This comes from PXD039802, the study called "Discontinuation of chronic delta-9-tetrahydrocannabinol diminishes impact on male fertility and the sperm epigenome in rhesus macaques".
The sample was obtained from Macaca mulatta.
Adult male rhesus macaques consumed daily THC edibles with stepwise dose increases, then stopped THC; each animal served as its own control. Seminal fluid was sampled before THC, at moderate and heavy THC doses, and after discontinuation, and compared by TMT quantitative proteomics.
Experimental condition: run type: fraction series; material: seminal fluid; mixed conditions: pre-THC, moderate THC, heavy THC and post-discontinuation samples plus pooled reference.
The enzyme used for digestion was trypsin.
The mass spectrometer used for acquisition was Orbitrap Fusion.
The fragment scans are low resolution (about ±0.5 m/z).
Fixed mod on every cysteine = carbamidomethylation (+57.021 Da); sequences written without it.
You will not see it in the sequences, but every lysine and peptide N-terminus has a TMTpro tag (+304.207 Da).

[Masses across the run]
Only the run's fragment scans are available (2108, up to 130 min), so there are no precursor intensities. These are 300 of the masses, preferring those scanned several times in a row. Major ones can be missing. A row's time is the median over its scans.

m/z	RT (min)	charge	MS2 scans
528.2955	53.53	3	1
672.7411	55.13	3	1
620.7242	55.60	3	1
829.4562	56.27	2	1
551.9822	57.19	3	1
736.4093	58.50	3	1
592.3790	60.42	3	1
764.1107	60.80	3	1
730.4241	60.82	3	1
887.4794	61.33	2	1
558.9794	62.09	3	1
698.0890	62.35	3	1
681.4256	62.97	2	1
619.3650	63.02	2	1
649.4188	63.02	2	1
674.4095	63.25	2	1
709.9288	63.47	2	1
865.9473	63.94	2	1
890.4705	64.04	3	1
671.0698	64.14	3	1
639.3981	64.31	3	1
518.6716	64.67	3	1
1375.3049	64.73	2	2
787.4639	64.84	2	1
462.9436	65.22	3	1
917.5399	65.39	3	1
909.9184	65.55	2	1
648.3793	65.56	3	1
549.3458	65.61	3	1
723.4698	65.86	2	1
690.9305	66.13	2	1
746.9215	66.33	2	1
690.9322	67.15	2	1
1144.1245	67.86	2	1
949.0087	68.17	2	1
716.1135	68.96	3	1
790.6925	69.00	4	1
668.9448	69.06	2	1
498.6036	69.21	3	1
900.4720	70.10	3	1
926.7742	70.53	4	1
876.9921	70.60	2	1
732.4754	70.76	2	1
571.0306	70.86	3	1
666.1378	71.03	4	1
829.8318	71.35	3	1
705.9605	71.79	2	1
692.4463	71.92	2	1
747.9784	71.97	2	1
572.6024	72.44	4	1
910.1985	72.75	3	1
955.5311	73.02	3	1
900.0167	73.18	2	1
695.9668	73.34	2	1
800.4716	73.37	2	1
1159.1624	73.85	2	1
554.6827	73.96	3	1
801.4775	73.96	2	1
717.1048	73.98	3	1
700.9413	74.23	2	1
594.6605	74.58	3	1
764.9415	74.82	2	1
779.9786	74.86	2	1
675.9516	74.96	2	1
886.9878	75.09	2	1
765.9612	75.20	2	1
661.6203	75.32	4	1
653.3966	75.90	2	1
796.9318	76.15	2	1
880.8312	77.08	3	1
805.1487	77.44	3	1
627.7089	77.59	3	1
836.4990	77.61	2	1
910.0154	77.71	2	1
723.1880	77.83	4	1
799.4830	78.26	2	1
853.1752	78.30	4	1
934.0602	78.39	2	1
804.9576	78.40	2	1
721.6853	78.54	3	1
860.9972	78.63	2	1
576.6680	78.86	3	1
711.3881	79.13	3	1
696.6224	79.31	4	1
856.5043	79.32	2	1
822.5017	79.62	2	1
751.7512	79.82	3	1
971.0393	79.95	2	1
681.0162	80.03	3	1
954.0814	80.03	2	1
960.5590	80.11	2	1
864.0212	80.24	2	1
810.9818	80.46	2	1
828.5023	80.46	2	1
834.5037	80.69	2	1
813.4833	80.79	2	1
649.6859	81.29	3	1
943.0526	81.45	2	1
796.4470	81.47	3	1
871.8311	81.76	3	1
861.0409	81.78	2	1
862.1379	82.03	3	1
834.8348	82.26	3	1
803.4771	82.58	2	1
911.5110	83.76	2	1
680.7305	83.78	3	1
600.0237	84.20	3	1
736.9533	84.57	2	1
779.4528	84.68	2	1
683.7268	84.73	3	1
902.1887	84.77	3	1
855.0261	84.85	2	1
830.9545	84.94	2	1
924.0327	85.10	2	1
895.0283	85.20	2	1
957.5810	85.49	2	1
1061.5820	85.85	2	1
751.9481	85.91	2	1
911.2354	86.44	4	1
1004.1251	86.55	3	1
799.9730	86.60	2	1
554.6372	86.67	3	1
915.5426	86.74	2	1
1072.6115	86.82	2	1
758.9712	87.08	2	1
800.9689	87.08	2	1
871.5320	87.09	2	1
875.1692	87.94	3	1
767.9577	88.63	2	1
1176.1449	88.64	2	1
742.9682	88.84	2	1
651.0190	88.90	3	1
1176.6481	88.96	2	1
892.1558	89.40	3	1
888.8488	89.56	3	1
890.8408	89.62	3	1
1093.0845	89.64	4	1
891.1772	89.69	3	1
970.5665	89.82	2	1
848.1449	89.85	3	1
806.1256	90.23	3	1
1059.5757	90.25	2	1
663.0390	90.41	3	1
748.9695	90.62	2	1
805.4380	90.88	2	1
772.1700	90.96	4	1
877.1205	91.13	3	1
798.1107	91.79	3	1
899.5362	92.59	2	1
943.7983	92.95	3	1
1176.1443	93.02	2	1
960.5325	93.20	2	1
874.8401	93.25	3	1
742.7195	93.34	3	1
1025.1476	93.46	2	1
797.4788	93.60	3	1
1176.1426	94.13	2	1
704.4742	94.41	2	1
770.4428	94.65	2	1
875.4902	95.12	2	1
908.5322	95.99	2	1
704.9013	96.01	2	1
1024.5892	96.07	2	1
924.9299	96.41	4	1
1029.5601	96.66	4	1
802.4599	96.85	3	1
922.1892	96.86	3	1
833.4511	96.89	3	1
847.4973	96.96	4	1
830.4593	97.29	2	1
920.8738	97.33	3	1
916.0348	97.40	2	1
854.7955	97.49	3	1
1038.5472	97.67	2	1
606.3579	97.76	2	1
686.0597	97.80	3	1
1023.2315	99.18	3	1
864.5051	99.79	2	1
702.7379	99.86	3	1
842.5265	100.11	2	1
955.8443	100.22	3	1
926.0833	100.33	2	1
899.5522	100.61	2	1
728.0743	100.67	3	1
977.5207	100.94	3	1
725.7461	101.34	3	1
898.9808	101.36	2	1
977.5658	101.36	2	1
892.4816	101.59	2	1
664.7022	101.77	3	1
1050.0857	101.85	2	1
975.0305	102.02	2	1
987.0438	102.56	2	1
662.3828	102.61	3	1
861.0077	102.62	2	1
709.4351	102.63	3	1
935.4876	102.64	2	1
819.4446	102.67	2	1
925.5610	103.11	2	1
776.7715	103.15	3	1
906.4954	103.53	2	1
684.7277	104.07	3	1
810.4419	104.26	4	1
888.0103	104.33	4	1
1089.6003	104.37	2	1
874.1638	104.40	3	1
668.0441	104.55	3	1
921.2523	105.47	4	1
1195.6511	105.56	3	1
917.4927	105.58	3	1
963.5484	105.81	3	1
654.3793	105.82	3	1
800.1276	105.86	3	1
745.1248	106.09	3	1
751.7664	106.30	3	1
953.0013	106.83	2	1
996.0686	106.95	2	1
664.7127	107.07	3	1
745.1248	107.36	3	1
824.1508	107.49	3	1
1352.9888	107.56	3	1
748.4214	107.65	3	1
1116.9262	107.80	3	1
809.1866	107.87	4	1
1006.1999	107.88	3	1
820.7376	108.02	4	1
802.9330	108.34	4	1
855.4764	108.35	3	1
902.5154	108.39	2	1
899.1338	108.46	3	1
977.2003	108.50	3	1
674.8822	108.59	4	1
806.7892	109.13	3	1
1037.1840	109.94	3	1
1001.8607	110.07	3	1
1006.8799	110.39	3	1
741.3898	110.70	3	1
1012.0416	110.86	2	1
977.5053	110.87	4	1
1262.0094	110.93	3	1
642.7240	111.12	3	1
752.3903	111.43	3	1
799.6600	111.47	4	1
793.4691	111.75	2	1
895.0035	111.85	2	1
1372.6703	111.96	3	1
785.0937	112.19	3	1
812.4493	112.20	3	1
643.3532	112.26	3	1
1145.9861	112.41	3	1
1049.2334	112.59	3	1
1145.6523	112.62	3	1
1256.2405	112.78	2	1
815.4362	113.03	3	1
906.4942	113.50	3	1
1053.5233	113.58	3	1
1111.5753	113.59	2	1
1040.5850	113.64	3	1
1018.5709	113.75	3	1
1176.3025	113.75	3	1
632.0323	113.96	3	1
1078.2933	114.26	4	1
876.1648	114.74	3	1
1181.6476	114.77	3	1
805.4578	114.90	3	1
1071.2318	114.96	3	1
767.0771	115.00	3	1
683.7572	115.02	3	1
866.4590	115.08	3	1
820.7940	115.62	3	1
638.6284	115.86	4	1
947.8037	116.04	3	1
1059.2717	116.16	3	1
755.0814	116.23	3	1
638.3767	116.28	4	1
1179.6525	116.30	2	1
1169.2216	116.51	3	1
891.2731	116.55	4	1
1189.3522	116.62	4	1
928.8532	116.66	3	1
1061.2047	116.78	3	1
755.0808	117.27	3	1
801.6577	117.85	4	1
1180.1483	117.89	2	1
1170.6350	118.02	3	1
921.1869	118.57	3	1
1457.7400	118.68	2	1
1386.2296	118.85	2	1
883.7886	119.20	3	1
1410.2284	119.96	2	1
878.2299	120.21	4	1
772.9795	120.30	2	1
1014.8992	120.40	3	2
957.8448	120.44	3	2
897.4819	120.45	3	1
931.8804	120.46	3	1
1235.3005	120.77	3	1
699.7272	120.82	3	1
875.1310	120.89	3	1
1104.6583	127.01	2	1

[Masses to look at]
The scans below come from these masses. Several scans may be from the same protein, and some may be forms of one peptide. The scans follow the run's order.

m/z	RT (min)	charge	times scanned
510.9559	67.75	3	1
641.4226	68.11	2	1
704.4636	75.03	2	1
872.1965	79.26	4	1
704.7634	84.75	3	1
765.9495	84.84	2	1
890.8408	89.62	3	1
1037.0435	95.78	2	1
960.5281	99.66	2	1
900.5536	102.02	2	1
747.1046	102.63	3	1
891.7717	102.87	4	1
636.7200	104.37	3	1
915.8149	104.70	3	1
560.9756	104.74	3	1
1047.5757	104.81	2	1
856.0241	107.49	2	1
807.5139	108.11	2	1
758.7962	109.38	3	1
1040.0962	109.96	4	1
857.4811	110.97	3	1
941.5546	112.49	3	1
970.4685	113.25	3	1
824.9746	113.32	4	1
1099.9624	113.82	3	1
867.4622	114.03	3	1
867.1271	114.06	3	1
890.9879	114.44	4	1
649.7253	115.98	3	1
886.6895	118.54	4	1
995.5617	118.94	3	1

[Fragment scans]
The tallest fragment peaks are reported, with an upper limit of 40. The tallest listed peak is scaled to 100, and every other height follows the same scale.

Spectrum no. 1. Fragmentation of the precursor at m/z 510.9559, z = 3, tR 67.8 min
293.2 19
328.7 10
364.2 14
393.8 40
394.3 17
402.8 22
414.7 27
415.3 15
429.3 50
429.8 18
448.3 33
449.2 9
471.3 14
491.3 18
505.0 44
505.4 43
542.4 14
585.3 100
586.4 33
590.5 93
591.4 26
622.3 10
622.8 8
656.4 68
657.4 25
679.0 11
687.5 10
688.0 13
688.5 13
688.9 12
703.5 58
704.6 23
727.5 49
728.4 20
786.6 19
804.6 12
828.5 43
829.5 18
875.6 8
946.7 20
Candidate: no peptide assigned

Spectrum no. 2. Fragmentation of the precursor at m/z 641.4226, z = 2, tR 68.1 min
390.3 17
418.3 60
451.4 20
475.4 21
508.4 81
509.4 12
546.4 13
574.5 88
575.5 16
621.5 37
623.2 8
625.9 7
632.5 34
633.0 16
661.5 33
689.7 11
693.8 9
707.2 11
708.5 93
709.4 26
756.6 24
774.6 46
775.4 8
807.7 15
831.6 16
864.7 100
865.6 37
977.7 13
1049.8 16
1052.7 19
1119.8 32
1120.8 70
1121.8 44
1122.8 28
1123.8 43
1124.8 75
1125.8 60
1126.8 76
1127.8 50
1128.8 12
Candidate: LGVSIGK (99%)
Protein: Complement component C8 beta chain (EGK_00817, G7MH97)
Assigned peaks:
* 390.3 = a1
* 418.3 = b1
* 451.4 = y1
* 475.4 = b2
* 508.4 = y2
* 509.4 = y2 isotope
* 546.4 = a3
* 574.5 = b3
* 575.5 = b3 isotope
* 621.5 = y3
* 632.5 = precursor-H2O^2
* 661.5 = b4
* 708.5 = y4
* 709.4 = y4 isotope
* 756.6 = b5-H2O
* 774.6 = b5
* 775.4 = b5 isotope
* 807.7 = y5
* 831.6 = b6
* 864.7 = y6
* 865.6 = y6 isotope

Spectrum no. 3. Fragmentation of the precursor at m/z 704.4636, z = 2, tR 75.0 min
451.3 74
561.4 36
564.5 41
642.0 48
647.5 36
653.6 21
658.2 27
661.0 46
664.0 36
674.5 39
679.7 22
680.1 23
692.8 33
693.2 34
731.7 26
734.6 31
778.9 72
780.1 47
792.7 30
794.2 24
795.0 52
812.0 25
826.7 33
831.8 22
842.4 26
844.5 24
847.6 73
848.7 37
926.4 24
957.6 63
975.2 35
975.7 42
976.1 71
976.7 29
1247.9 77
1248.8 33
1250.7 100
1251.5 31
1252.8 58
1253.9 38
Candidate: GAGAIGLLK (85%); or something unlisted (15%)
Protein: Maestro heat like repeat family member 2B (MROH2B, F6SLI3)
Assigned peaks:
* 451.3 = y1
* 561.4 = b4
* 564.5 = y2
* 674.5 = b5
* 734.6 = y4
* 844.5 = b7
* 847.6 = y5
* 848.7 = y5 isotope
* 957.6 = b8
* 975.7 = y7

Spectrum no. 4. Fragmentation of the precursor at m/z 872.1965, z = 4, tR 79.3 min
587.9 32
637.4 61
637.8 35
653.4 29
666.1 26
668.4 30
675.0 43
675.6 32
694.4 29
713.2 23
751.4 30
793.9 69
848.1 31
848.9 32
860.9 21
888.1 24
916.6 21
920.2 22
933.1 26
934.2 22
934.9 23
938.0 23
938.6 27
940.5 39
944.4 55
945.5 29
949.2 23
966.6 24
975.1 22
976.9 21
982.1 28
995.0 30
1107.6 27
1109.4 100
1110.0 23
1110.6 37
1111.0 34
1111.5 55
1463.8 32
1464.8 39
Candidate: GGKPLIMYSCHGLGGNQYFEYTTQR (90%)
Protein: Polypeptide N-acetylgalactosaminyltransferase (GALNT6, F7FDF4)
Assigned peaks:
* 587.9 = b6^2
* 637.8 = b12^3
* 653.4 = b7^2
* 668.4 = y5
* 694.4 = b14^3
* 713.2 = b15^3
* 751.4 = b16^3
* 793.9 = b17^3
* 940.5 = b20^3
* 944.4 = y7
* 945.5 = y7 isotope
* 1107.6 = y8
* 1463.8 = y12

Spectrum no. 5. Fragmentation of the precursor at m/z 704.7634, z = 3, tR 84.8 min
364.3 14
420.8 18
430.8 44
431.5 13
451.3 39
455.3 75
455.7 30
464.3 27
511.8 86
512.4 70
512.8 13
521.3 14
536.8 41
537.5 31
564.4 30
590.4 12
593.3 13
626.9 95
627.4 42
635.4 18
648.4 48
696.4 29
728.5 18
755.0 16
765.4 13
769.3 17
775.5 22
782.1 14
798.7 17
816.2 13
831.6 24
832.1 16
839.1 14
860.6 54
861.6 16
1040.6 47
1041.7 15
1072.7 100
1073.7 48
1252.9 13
Candidate: TLAHLSLPDPQALK (99%)
Protein: Progranulin (GRN, F7HAN1)
Assigned peaks:
* 364.3 = b4^2
* 420.8 = b5^2
* 430.8 = y5^2
* 451.3 = y1
* 464.3 = b6^2
* 511.8 = b7-H2O^2
* 521.3 = b7^2
* 536.8 = y7^2
* 564.4 = y2
* 590.4 = b3
* 593.3 = y8^2
* 626.9 = b9^2
* 635.4 = y3
* 831.6 = b13^2
* 860.6 = y5
* 861.6 = y5 isotope
* 1040.6 = b7
* 1041.7 = b7 isotope
* 1072.7 = y7
* 1073.7 = y7 isotope
* 1252.9 = b9

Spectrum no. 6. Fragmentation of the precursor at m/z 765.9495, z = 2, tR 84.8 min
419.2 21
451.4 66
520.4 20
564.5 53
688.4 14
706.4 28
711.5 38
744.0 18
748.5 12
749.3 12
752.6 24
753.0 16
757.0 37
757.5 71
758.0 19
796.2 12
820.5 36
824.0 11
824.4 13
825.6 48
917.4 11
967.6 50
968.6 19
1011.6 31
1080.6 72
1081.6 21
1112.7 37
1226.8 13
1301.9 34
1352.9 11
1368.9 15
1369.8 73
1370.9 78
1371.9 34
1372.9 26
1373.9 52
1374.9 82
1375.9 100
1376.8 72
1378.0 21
Candidate: NTWNFLK (99%)
Protein: Epididymal protein 13 (EDDM13, A0A5F8A9R4)
Assigned peaks:
* 419.2 = b1
* 451.4 = y1
* 520.4 = b2
* 564.5 = y2
* 688.4 = b3-H2O
* 706.4 = b3
* 711.5 = y3
* 757.0 = precursor-H2O^2
* 820.5 = b4
* 825.6 = y4
* 967.6 = b5
* 968.6 = b5 isotope
* 1011.6 = y5
* 1080.6 = b6
* 1081.6 = b6 isotope
* 1112.7 = y6

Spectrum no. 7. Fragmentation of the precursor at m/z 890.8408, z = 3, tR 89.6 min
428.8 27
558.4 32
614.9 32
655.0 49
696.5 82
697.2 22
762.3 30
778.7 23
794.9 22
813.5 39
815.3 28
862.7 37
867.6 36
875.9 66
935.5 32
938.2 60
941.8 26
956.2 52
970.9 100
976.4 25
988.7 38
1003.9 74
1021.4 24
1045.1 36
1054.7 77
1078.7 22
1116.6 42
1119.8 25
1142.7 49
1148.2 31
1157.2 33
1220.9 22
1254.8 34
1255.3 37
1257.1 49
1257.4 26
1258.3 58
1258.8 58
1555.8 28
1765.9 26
Candidate: APKPLIYYASNLESGVPSR (99%)
Protein: Ig-like domain-containing protein (EGK_21317, G8F1K1)
Assigned peaks:
* 558.4 = b5^2
* 614.9 = b6^2
* 696.5 = b7^2
* 778.7 = y14^2
* 813.5 = b9^2
* 970.9 = b12^2
* 1078.7 = b14^2
* 1116.6 = y11
* 1148.2 = y18^2
* 1555.8 = y14
* 1765.9 = y16

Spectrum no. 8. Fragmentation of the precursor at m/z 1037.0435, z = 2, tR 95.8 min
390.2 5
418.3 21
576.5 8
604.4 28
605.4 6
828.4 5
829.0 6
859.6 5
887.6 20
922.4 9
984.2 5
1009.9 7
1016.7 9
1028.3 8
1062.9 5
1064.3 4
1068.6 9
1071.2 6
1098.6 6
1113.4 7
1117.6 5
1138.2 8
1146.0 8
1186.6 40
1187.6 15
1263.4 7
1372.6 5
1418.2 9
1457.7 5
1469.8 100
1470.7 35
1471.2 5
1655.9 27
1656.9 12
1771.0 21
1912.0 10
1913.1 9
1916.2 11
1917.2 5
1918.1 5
Candidate: LWPWPQNIQTSDQR (99%)
Protein: Beta-hexosaminidase (HEXA, F7GQ07)
Assigned peaks:
* 390.2 = a1
* 418.3 = b1 or y3
* 576.5 = a2
* 604.4 = b2
* 605.4 = b2 isotope
* 828.4 = y13^2
* 859.6 = a4
* 887.6 = b4
* 1028.3 = precursor-H2O^2
* 1186.6 = y10
* 1187.6 = y10 isotope
* 1372.6 = y11
* 1469.8 = y12
* 1470.7 = y12 isotope
* 1655.9 = y13 or b11
* 1771.0 = b12

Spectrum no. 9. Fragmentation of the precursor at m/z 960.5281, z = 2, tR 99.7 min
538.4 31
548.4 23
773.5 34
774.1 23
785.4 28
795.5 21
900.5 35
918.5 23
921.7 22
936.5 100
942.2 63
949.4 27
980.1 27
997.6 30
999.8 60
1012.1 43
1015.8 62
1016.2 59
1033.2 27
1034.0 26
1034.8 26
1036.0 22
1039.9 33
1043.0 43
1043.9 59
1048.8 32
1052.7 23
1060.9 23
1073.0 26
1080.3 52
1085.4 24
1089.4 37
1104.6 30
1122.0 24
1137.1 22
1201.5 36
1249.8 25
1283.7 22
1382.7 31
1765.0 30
Candidate: MYWDVGNLVSK (45%); or something unlisted (55%)
Protein: Tyrosine-protein kinase receptor (NTRK2, F7DGW1), if the peptide is right
Assigned peaks:
* 538.4 = y2
* 785.4 = b3
* 900.5 = b4
* 921.7 = y6
* 1283.7 = b8
* 1382.7 = b9

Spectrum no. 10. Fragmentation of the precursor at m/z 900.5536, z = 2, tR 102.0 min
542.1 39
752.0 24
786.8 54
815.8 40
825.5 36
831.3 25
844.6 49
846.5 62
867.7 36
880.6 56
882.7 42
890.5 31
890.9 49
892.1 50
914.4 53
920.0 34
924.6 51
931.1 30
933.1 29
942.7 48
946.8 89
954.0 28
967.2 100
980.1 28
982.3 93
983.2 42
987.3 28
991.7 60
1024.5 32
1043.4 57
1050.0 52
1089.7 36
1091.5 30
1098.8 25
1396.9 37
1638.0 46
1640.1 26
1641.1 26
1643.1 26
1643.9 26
Candidate: VQGLALYAPVVLPR (30%); or something unlisted (70%)
Protein: Angiotensinogen (AGT, G7MFR4), if the peptide is right
Assigned peaks:
* 914.4 = y8
* 1098.8 = y10
* 1396.9 = y13

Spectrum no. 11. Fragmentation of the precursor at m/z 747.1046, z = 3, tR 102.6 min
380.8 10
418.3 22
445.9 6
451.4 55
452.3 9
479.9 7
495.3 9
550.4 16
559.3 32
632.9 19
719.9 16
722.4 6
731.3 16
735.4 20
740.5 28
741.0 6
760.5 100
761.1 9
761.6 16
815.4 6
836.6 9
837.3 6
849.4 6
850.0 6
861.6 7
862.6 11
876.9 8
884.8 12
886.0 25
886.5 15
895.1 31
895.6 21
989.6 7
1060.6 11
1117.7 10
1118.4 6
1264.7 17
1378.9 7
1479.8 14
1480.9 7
Candidate: IPLDM(+15.99)VAGFNTPLVK (99%)
Protein: BPI fold-containing family B member 1 (BPIFB1, A0A5F8A3R2)
Assigned peaks:
* 380.8 = y4^2
* 418.3 = b1
* 445.9 = b5^2
* 451.4 = y1
* 452.3 = y1 isotope
* 495.3 = b6^2
* 550.4 = y2
* 559.3 = b8^2
* 632.9 = b9^2
* 731.3 = b11-H2O^2
* 760.5 = y4
* 836.6 = b13-H2O^2
* 861.6 = y5
* 886.0 = b14-H2O^2
* 895.1 = b14^2
* 989.6 = b6
* 1060.6 = b7
* 1117.7 = b8
* 1264.7 = b9
* 1378.9 = b10
* 1479.8 = b11
* 1480.9 = b11 isotope

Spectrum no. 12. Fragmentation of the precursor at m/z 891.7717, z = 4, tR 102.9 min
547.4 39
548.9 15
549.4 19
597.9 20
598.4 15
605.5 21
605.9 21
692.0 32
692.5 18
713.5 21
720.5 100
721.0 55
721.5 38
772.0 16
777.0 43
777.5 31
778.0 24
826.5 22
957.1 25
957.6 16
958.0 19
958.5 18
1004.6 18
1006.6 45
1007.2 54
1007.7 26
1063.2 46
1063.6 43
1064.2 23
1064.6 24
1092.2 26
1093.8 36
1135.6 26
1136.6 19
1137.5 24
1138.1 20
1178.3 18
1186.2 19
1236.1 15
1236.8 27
Candidate: RPNVVLLLTDDQDEVLGGMTPLKK (90%)
Protein: N-acetylglucosamine-6-sulfatase (GNS, A0A1D5QTV5)
Assigned peaks:
* 547.4 = y4^2
* 548.9 = b7^2
* 597.9 = y5^2
* 605.5 = b8^2
* 692.0 = y7^2
* 713.5 = b10^2
* 720.5 = y8^2
* 777.0 = y9^2
* 957.1 = b14^2
* 1006.6 = b15^2
* 1063.2 = b16^2
* 1093.8 = y4
* 1178.3 = y16^2
* 1236.1 = b20^2

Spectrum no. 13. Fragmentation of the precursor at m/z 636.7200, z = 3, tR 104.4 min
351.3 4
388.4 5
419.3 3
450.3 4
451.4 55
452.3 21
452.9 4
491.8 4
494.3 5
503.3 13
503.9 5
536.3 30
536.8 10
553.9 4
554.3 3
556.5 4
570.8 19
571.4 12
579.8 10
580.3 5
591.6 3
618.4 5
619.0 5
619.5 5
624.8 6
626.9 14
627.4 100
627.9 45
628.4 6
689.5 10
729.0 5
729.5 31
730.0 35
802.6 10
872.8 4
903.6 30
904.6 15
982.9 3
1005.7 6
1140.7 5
Candidate: DGLVLTPASLWK (90%)
Protein: BPI fold-containing family B member 1 (BPIFB1, A0A5F8A3R2)
Assigned peaks:
* 419.3 = y4^2
* 451.4 = y1
* 503.3 = y6^2
* 536.3 = b8^2
* 553.9 = y7^2
* 570.8 = b9-H2O^2
* 579.8 = b9^2
* 619.5 = y2-H2O
* 627.4 = b10-H2O^2
* 689.5 = b4
* 729.5 = b11^2
* 802.6 = b5
* 903.6 = b6
* 904.6 = b6 isotope
* 1005.7 = y6
* 1140.7 = b9-H2O

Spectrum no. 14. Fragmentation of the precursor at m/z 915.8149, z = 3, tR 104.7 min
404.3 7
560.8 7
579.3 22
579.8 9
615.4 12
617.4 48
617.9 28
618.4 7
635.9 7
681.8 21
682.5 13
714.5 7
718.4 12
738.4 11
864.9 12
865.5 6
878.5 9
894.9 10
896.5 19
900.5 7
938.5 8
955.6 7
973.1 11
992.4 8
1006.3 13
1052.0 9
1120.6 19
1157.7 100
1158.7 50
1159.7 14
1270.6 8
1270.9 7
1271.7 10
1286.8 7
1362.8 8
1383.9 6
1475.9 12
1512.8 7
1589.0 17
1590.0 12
Candidate: VWQCGGQLEIIPCSVVGHVFR (99%)
Protein: Polypeptide N-acetylgalactosaminyltransferase (GALNT6, F7FDF4)
Assigned peaks:
* 560.8 = b7^2
* 579.3 = y10^2
* 615.4 = y5
* 617.4 = b8^2 or y17-H2O^3
* 635.9 = y11^2
* 714.5 = y6
* 718.4 = b3
* 738.4 = b10^2
* 878.5 = b4
* 900.5 = y8
* 1120.6 = b7
* 1157.7 = y10
* 1158.7 = y10 isotope
* 1270.6 = y11
* 1362.8 = b9
* 1383.9 = y12
* 1475.9 = b10
* 1512.8 = y13
* 1589.0 = b11
* 1590.0 = b11 isotope

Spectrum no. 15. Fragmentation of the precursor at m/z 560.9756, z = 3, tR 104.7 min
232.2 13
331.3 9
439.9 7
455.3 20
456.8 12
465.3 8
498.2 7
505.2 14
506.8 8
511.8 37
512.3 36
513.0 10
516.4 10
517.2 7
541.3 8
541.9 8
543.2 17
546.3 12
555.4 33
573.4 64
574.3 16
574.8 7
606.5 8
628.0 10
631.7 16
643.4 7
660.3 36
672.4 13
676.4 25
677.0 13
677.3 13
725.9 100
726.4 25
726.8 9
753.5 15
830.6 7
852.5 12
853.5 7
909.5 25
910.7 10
Candidate: no reliable match

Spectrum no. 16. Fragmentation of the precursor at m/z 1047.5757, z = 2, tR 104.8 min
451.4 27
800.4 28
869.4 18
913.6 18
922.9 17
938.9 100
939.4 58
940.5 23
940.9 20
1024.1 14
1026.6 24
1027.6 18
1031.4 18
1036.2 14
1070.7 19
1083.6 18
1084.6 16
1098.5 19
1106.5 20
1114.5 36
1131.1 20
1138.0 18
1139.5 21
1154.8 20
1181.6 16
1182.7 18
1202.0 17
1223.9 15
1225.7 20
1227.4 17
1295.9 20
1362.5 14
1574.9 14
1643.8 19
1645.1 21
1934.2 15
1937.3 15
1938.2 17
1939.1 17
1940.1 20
Candidate: NTWYAAGILSFDK (99%)
Protein: Peptidase S1 domain-containing protein (EGK_12957, G7NQN4)
Assigned peaks:
* 451.4 = y1
* 800.4 = y4
* 869.4 = b4
* 913.6 = y5
* 940.5 = b5
* 1026.6 = y6
* 1027.6 = y6 isotope
* 1083.6 = y7
* 1084.6 = y7 isotope
* 1154.8 = y8
* 1181.6 = b8
* 1225.7 = y9
* 1574.9 = y11
* 1643.8 = b12

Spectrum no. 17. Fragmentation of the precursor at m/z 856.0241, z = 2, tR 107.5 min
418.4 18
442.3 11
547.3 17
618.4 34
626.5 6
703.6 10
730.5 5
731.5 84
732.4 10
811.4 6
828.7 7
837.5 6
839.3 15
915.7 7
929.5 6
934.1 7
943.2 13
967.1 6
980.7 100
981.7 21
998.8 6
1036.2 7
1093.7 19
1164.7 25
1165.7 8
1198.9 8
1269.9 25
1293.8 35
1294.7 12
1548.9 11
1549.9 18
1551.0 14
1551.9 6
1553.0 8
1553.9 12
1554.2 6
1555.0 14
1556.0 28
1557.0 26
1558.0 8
Candidate: LEALPGSLLAPLGR (99%)
Protein: Insulin-like growth factor-binding protein complex acid labile subunit (IGFALS, F6Y7Q4)
Assigned peaks:
* 418.4 = b1
* 442.3 = y4
* 547.3 = b2
* 618.4 = b3
* 626.5 = y6
* 703.6 = a4
* 731.5 = b4
* 732.4 = b4 isotope
* 828.7 = b5
* 980.7 = y10
* 981.7 = y10 isotope
* 1093.7 = y11
* 1164.7 = y12
* 1165.7 = y12 isotope
* 1198.9 = b9
* 1269.9 = b10
* 1293.8 = y13
* 1294.7 = y13 isotope

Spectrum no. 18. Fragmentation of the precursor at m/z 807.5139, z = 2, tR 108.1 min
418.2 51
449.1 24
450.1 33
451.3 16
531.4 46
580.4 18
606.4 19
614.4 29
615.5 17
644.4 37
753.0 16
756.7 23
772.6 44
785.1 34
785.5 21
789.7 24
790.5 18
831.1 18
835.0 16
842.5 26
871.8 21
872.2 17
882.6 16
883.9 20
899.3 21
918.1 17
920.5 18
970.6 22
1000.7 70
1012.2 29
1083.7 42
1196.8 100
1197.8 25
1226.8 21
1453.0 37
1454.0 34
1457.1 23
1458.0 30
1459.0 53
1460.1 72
Candidate: ILLQVEILNVR (99%)
Protein: Seizure 6-like protein 2 (SEZ6L2, H9FSV3)
Assigned peaks:
* 418.2 = b1
* 531.4 = b2
* 614.4 = y5
* 644.4 = b3
* 772.6 = b4
* 842.5 = y7
* 871.8 = b5
* 970.6 = y8
* 1000.7 = b6
* 1083.7 = y9
* 1196.8 = y10
* 1197.8 = y10 isotope
* 1226.8 = b8

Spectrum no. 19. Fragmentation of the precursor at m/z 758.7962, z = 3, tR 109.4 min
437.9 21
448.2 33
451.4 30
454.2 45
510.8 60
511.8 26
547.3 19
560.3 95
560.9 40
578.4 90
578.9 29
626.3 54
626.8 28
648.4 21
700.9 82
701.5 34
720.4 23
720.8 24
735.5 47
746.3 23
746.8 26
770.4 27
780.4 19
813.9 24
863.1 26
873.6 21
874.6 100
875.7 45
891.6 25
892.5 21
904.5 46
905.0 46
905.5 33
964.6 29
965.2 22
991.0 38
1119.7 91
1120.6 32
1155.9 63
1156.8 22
Candidate: EVM(+15.99)NLLVPALPNLVK (60%); or something unlisted (40%)
Protein: BPI fold-containing family B member 1 (BPIFB1, A0A5F8A3R2), if the peptide is right
Assigned peaks:
* 437.9 = y5^2
* 451.4 = y1
* 560.3 = b7^2
* 578.4 = y8^2
* 700.9 = b10^2
* 863.1 = b13^2
* 874.6 = y5
* 875.7 = y5 isotope
* 1119.7 = b7
* 1120.6 = b7 isotope
* 1155.9 = y8
* 1156.8 = y8 isotope

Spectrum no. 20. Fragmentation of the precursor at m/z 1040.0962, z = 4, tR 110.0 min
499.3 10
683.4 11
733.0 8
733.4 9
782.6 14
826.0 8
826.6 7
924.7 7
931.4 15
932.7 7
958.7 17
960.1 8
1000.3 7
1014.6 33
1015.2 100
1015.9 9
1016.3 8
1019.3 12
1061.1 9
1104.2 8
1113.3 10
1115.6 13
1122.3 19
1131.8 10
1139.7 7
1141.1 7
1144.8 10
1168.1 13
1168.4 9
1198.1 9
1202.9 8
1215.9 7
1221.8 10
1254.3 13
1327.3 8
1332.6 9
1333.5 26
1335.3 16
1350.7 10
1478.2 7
Candidate: IAEDKTVVVSPDIVTIDLNTFEFAKPVQR (90%)
Protein: Polypeptide N-acetylgalactosaminyltransferase (GALNT6, F7FDF4)
Assigned peaks:
* 499.3 = y4
* 683.4 = b7^2
* 733.0 = b8^2
* 733.4 = b4
* 782.6 = b9^2
* 826.0 = b10^2
* 1131.8 = y7-H2O
* 1202.9 = b17^2
* 1254.3 = y19^2

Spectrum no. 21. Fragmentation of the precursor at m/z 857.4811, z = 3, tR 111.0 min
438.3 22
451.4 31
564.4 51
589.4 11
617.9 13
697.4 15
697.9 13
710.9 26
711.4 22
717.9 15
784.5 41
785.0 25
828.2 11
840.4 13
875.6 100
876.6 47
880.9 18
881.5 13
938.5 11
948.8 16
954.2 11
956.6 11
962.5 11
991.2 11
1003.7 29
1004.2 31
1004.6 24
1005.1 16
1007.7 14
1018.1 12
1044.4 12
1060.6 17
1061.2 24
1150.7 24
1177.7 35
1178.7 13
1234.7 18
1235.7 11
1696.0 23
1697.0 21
Candidate: IQLM(+15.99)NSGIGWFQPDVLK (99%)
Protein: BPI fold-containing family B member 1 (BPIFB1, A0A5F8A3R2)
Assigned peaks:
* 438.3 = y5^2
* 451.4 = y1
* 564.4 = y2
* 589.4 = b8^2
* 617.9 = b9^2
* 697.4 = y9^2
* 710.9 = b10^2
* 784.5 = b11^2
* 875.6 = y5
* 876.6 = y5 isotope
* 956.6 = y14^2
* 1003.7 = y6
* 1004.2 = b15^2
* 1007.7 = b6
* 1060.6 = b16^2
* 1150.7 = y7
* 1177.7 = b8
* 1178.7 = b8 isotope
* 1234.7 = b9
* 1235.7 = b9 isotope
* 1696.0 = b12
* 1697.0 = b12 isotope

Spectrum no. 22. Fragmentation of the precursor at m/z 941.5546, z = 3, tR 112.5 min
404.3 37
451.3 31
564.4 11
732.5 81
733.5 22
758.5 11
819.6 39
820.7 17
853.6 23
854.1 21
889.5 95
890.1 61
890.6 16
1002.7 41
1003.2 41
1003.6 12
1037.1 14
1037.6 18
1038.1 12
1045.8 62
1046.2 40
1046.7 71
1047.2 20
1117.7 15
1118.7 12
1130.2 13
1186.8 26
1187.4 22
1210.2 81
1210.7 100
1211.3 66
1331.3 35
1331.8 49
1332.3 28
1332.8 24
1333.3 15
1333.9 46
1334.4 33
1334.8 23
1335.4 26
Candidate: VPISLSTDRLEFDLLSPAIK (90%)
Protein: BPI fold-containing family B member 1 (BPIFB1, A0A5F8A3R2)
Assigned peaks:
* 404.3 = b1
* 451.3 = y1
* 564.4 = y2
* 732.5 = y4
* 733.5 = y4 isotope
* 758.5 = b11^2
* 819.6 = y5
* 820.7 = y5 isotope
* 853.6 = y12^2
* 889.5 = b13^2
* 1002.7 = b7 or b15^2
* 1037.1 = b16-H2O^2
* 1045.8 = y7
* 1046.2 = b16^2
* 1117.7 = b8
* 1118.7 = b8 isotope
* 1130.2 = b18^2
* 1186.8 = b19^2
* 1210.2 = y19^2

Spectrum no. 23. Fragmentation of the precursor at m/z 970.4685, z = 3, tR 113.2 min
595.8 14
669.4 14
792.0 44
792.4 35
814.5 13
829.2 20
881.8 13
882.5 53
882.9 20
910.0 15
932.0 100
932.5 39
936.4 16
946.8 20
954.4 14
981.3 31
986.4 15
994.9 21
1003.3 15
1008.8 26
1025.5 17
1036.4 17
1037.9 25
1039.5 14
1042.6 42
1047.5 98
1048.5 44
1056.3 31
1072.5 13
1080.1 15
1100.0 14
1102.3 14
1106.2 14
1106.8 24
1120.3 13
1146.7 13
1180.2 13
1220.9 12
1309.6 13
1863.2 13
Candidate: ALIGEMGMTFSSAYVPSALCCPSR (60%); or something unlisted (40%)
Protein: N-acetylglucosamine-6-sulfatase (GNS, A0A1D5QTV5), if the peptide is right
Assigned peaks:
* 792.0 = b13-H2O^2
* 792.4 = y6
* 882.5 = b14^2
* 932.0 = b15^2
* 1047.5 = y9
* 1048.5 = y9 isotope
* 1146.7 = y10
* 1309.6 = y11
* 1863.2 = b15

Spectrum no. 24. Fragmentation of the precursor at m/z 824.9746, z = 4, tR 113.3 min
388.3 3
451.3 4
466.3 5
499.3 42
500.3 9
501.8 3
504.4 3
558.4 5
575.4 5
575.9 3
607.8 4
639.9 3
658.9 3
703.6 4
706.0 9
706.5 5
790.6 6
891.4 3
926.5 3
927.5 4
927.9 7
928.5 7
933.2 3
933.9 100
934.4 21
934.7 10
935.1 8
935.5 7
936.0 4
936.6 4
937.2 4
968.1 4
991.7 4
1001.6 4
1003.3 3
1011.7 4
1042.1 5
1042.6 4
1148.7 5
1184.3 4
Candidate: TVVVSPDIVTIDLNTFEFAKPVQR (90%)
Protein: Polypeptide N-acetylgalactosaminyltransferase (GALNT6, F7FDF4)
Assigned peaks:
* 499.3 = y4
* 500.3 = y4 isotope
* 703.6 = b4
* 706.0 = b11-H2O^2
* 790.6 = b5
* 933.9 = b20^3
* 991.7 = y14^2
* 1042.1 = y15^2

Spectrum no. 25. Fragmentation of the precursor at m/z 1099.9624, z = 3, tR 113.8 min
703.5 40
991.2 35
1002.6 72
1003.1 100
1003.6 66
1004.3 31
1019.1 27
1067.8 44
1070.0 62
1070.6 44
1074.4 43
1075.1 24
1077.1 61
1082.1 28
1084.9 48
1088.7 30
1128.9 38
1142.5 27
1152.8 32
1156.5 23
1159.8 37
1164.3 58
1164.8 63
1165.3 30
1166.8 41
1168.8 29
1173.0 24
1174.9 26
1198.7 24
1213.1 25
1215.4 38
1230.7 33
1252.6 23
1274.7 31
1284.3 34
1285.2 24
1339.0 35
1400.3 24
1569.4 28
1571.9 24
Candidate: unassigned

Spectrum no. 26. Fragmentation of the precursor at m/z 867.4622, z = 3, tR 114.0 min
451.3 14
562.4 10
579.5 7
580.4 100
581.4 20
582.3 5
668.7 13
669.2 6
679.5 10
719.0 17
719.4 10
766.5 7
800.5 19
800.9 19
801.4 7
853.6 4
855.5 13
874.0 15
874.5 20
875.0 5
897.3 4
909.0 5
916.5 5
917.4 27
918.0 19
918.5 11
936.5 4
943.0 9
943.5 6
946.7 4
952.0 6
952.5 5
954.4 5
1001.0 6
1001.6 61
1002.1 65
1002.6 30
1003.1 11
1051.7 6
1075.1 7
Candidate: QQTQFLWEAYFSSVEK as its M+1 isotope (85%); or something unlisted (15%)
Protein: Exostosin-1 (EXT1, F7F8Y3)
Assigned peaks:
* 451.3 = y1
* 562.4 = y2-H2O
* 580.4 = y2
* 581.4 = y2 isotope
* 679.5 = y3
* 719.0 = b9^2
* 766.5 = y4
* 800.5 = b10^2
* 853.6 = y5
* 874.0 = b11^2
* 917.4 = b12^2
* 952.0 = b13-H2O^2
* 1001.6 = b14-H2O^2

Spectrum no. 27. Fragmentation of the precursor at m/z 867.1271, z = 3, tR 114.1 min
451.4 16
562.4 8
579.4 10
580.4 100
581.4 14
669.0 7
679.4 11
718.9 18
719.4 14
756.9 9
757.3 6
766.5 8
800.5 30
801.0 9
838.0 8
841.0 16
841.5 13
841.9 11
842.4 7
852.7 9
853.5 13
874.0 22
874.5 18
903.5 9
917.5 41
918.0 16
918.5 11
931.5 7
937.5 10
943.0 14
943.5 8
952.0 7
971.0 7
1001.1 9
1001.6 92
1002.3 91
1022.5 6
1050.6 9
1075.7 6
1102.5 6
Candidate: QQTQFLWEAYFSSVEK (99%)
Protein: Exostosin-1 (EXT1, F7F8Y3)
Assigned peaks:
* 451.4 = y1
* 562.4 = y2-H2O
* 580.4 = y2
* 581.4 = y2 isotope
* 679.4 = y3
* 718.9 = b9^2
* 766.5 = y4
* 800.5 = b10^2
* 853.5 = y5
* 874.0 = b11^2
* 917.5 = b12^2
* 937.5 = b5
* 952.0 = b13-H2O^2
* 1001.6 = b14-H2O^2
* 1050.6 = b6

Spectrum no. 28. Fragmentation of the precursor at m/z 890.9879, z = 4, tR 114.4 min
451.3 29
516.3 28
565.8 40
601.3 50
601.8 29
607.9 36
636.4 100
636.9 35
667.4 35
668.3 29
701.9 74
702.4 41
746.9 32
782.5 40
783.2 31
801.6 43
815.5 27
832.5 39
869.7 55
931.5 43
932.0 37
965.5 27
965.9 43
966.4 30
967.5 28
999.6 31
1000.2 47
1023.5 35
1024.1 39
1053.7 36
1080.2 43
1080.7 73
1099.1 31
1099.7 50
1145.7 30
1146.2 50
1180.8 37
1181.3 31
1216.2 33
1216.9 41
Candidate: SINPDEAVAYGAAVQAAILMGDKSEK (90%)
Protein: Heat shock 70 kDa protein 1-like (HSPA1L, F7CZ86)
Assigned peaks:
* 451.3 = y1
* 516.3 = b7^2
* 667.4 = y3
* 782.5 = b13^2
* 931.5 = b16^2
* 999.6 = y13^2
* 1023.5 = b18^2
* 1080.2 = b19^2
* 1099.1 = y16^2
* 1099.7 = y4
* 1145.7 = b20^2
* 1180.8 = y17^2
* 1216.2 = y18^2

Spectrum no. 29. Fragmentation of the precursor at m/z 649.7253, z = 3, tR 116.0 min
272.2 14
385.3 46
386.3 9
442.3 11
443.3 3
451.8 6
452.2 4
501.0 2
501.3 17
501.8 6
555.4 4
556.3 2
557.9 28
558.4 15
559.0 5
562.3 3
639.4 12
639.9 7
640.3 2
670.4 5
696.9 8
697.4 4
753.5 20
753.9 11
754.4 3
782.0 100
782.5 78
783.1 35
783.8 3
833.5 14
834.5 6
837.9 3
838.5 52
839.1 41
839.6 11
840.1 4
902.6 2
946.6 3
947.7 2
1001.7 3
Candidate: QILTAAVLYDIGLPR (90%)
Protein: Maestro heat like repeat family member 2B (MROH2B, F6SLI3)
Assigned peaks:
* 272.2 = y2
* 385.3 = y3
* 386.3 = y3 isotope
* 442.3 = y4
* 443.3 = y4 isotope
* 501.3 = b7^2
* 555.4 = y5
* 557.9 = b8^2
* 639.4 = b9^2
* 670.4 = y6
* 696.9 = b10^2
* 753.5 = b11^2
* 782.0 = b12^2
* 833.5 = y7
* 834.5 = y7 isotope
* 838.5 = b13^2
* 902.6 = b6
* 946.6 = y8
* 947.7 = y8 isotope
* 1001.7 = b7

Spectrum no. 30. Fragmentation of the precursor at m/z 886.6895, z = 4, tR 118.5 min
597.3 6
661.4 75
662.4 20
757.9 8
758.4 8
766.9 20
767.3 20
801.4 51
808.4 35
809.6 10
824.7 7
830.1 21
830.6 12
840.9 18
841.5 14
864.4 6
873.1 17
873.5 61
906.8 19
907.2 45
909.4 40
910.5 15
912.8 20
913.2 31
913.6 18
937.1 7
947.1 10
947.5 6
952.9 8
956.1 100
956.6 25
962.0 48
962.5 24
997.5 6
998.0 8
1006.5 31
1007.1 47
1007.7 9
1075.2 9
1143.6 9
Candidate: LNVFHWHLVDDPSFPYESFTFPELM(+15.99)R (90%)
Protein: Beta-hexosaminidase (HEXA, F7GQ07)
Assigned peaks:
* 661.4 = y5
* 662.4 = y5 isotope
* 766.9 = y12^2
* 801.4 = b17^3
* 808.4 = y6
* 809.6 = y6 isotope
* 909.4 = y7
* 910.5 = y7 isotope
* 913.2 = b20^3
* 962.0 = b21^3
* 997.5 = b14-H2O^2
* 1006.5 = b14^2
* 1075.2 = b24^3
* 1143.6 = y9

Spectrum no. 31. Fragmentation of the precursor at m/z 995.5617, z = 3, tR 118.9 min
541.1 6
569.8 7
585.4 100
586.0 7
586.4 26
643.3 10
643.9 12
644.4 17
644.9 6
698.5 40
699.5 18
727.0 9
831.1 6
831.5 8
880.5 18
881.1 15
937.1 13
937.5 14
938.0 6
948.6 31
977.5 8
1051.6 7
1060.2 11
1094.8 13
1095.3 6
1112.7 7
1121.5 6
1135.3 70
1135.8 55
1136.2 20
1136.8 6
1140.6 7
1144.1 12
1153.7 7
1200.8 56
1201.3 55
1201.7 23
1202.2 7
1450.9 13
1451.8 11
Candidate: AAVAAM(+15.99)LPPEEFIVLLDSVLPEIAR (60%); or something unlisted (40%)
Protein: BPI fold-containing family B member 1 (BPIFB1, A0A5F8A3R2), if the peptide is right
Assigned peaks:
* 585.4 = y5
* 698.5 = y6
* 699.5 = y6 isotope
* 831.1 = b13^2
* 880.5 = b14^2
* 937.5 = b15^2
* 948.6 = b7
* 1094.8 = b18^2
* 1112.7 = y10
* 1135.3 = b19-H2O^2
* 1144.1 = b19^2
* 1200.8 = b20^2

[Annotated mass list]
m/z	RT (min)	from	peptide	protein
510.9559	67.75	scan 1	not assigned	-
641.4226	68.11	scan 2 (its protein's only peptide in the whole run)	LGVSIGK	Complement component C8 beta chain (G7MH97) (rests on one peptide)
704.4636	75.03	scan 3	GAGAIGLLK	MROH2B
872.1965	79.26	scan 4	GGKPLIMYSCHGLGGNQYFEYTTQR	GALNT6
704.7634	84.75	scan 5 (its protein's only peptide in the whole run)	TLAHLSLPDPQALK	GRN (rests on one peptide)
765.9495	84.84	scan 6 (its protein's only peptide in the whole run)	NTWNFLK	EDDM13 (rests on one peptide)
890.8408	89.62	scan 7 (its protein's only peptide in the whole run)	APKPLIYYASNLESGVPSR	Ig-like domain-containing protein (G8F1K1) (rests on one peptide)
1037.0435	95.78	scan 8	LWPWPQNIQTSDQR	HEXA
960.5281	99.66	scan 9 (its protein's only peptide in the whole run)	MYWDVGNLVSK (only a guess)	NTRK2, if the peptide is right (rests on one peptide)
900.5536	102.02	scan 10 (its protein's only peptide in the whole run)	VQGLALYAPVVLPR (only a guess)	AGT, if the peptide is right (rests on one peptide)
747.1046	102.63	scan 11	IPLDM(+15.99)VAGFNTPLVK	BPIFB1
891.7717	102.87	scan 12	RPNVVLLLTDDQDEVLGGMTPLKK	GNS
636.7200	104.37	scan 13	DGLVLTPASLWK	BPIFB1
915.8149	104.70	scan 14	VWQCGGQLEIIPCSVVGHVFR	GALNT6
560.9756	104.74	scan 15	not assigned	-
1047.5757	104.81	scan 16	NTWYAAGILSFDK	Peptidase S1 domain-containing protein (G7NQN4)
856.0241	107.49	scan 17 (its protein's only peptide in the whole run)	LEALPGSLLAPLGR	IGFALS (rests on one peptide)
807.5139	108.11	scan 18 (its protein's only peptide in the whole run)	ILLQVEILNVR	SEZ6L2 (rests on one peptide)
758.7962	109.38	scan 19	EVM(+15.99)NLLVPALPNLVK (uncertain)	BPIFB1, if the peptide is right
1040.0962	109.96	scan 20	IAEDKTVVVSPDIVTIDLNTFEFAKPVQR	GALNT6
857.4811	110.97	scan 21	IQLM(+15.99)NSGIGWFQPDVLK	BPIFB1
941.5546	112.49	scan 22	VPISLSTDRLEFDLLSPAIK	BPIFB1
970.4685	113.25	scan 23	ALIGEMGMTFSSAYVPSALCCPSR (uncertain)	GNS, if the peptide is right
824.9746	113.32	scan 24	TVVVSPDIVTIDLNTFEFAKPVQR	GALNT6
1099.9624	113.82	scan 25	not assigned	-
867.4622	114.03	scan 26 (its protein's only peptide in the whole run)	QQTQFLWEAYFSSVEK as its M+1 isotope	EXT1 (rests on one peptide)
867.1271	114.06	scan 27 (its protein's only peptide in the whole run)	QQTQFLWEAYFSSVEK	EXT1 (rests on one peptide)
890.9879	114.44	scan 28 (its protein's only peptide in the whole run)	SINPDEAVAYGAAVQAAILMGDKSEK	HSPA1L (rests on one peptide)
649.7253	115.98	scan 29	QILTAAVLYDIGLPR	MROH2B
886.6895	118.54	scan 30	LNVFHWHLVDDPSFPYESFTFPELM(+15.99)R	HEXA
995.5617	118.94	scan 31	AAVAAM(+15.99)LPPEEFIVLLDSVLPEIAR (uncertain)	BPIFB1, if the peptide is right

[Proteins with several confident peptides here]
- Scans 3 and 29: 2 peptides of Maestro heat like repeat family member 2B (MROH2B, F6SLI3). These scans cover residues 256-270 and 527-535 of its 1583 residues.
- Scans 4, 14, 20 and 24: 4 peptides of Polypeptide N-acetylgalactosaminyltransferase (GALNT6, F7FDF4). These scans cover residues 286-314, 390-410 and 518-542 of its 622 residues.
- Scans 8 and 30: 2 peptides of Beta-hexosaminidase (HEXA, F7GQ07). These scans cover residues 23-36 and 198-223 of its 554 residues.
- Scans 11, 13, 21 and 22: 4 peptides of BPI fold-containing family B member 1 (BPIFB1, A0A5F8A3R2). These scans cover residues 159-173, 268-287, 454-470 and 513-524 of its 531 residues. Scans 19 and 31 may belong here too.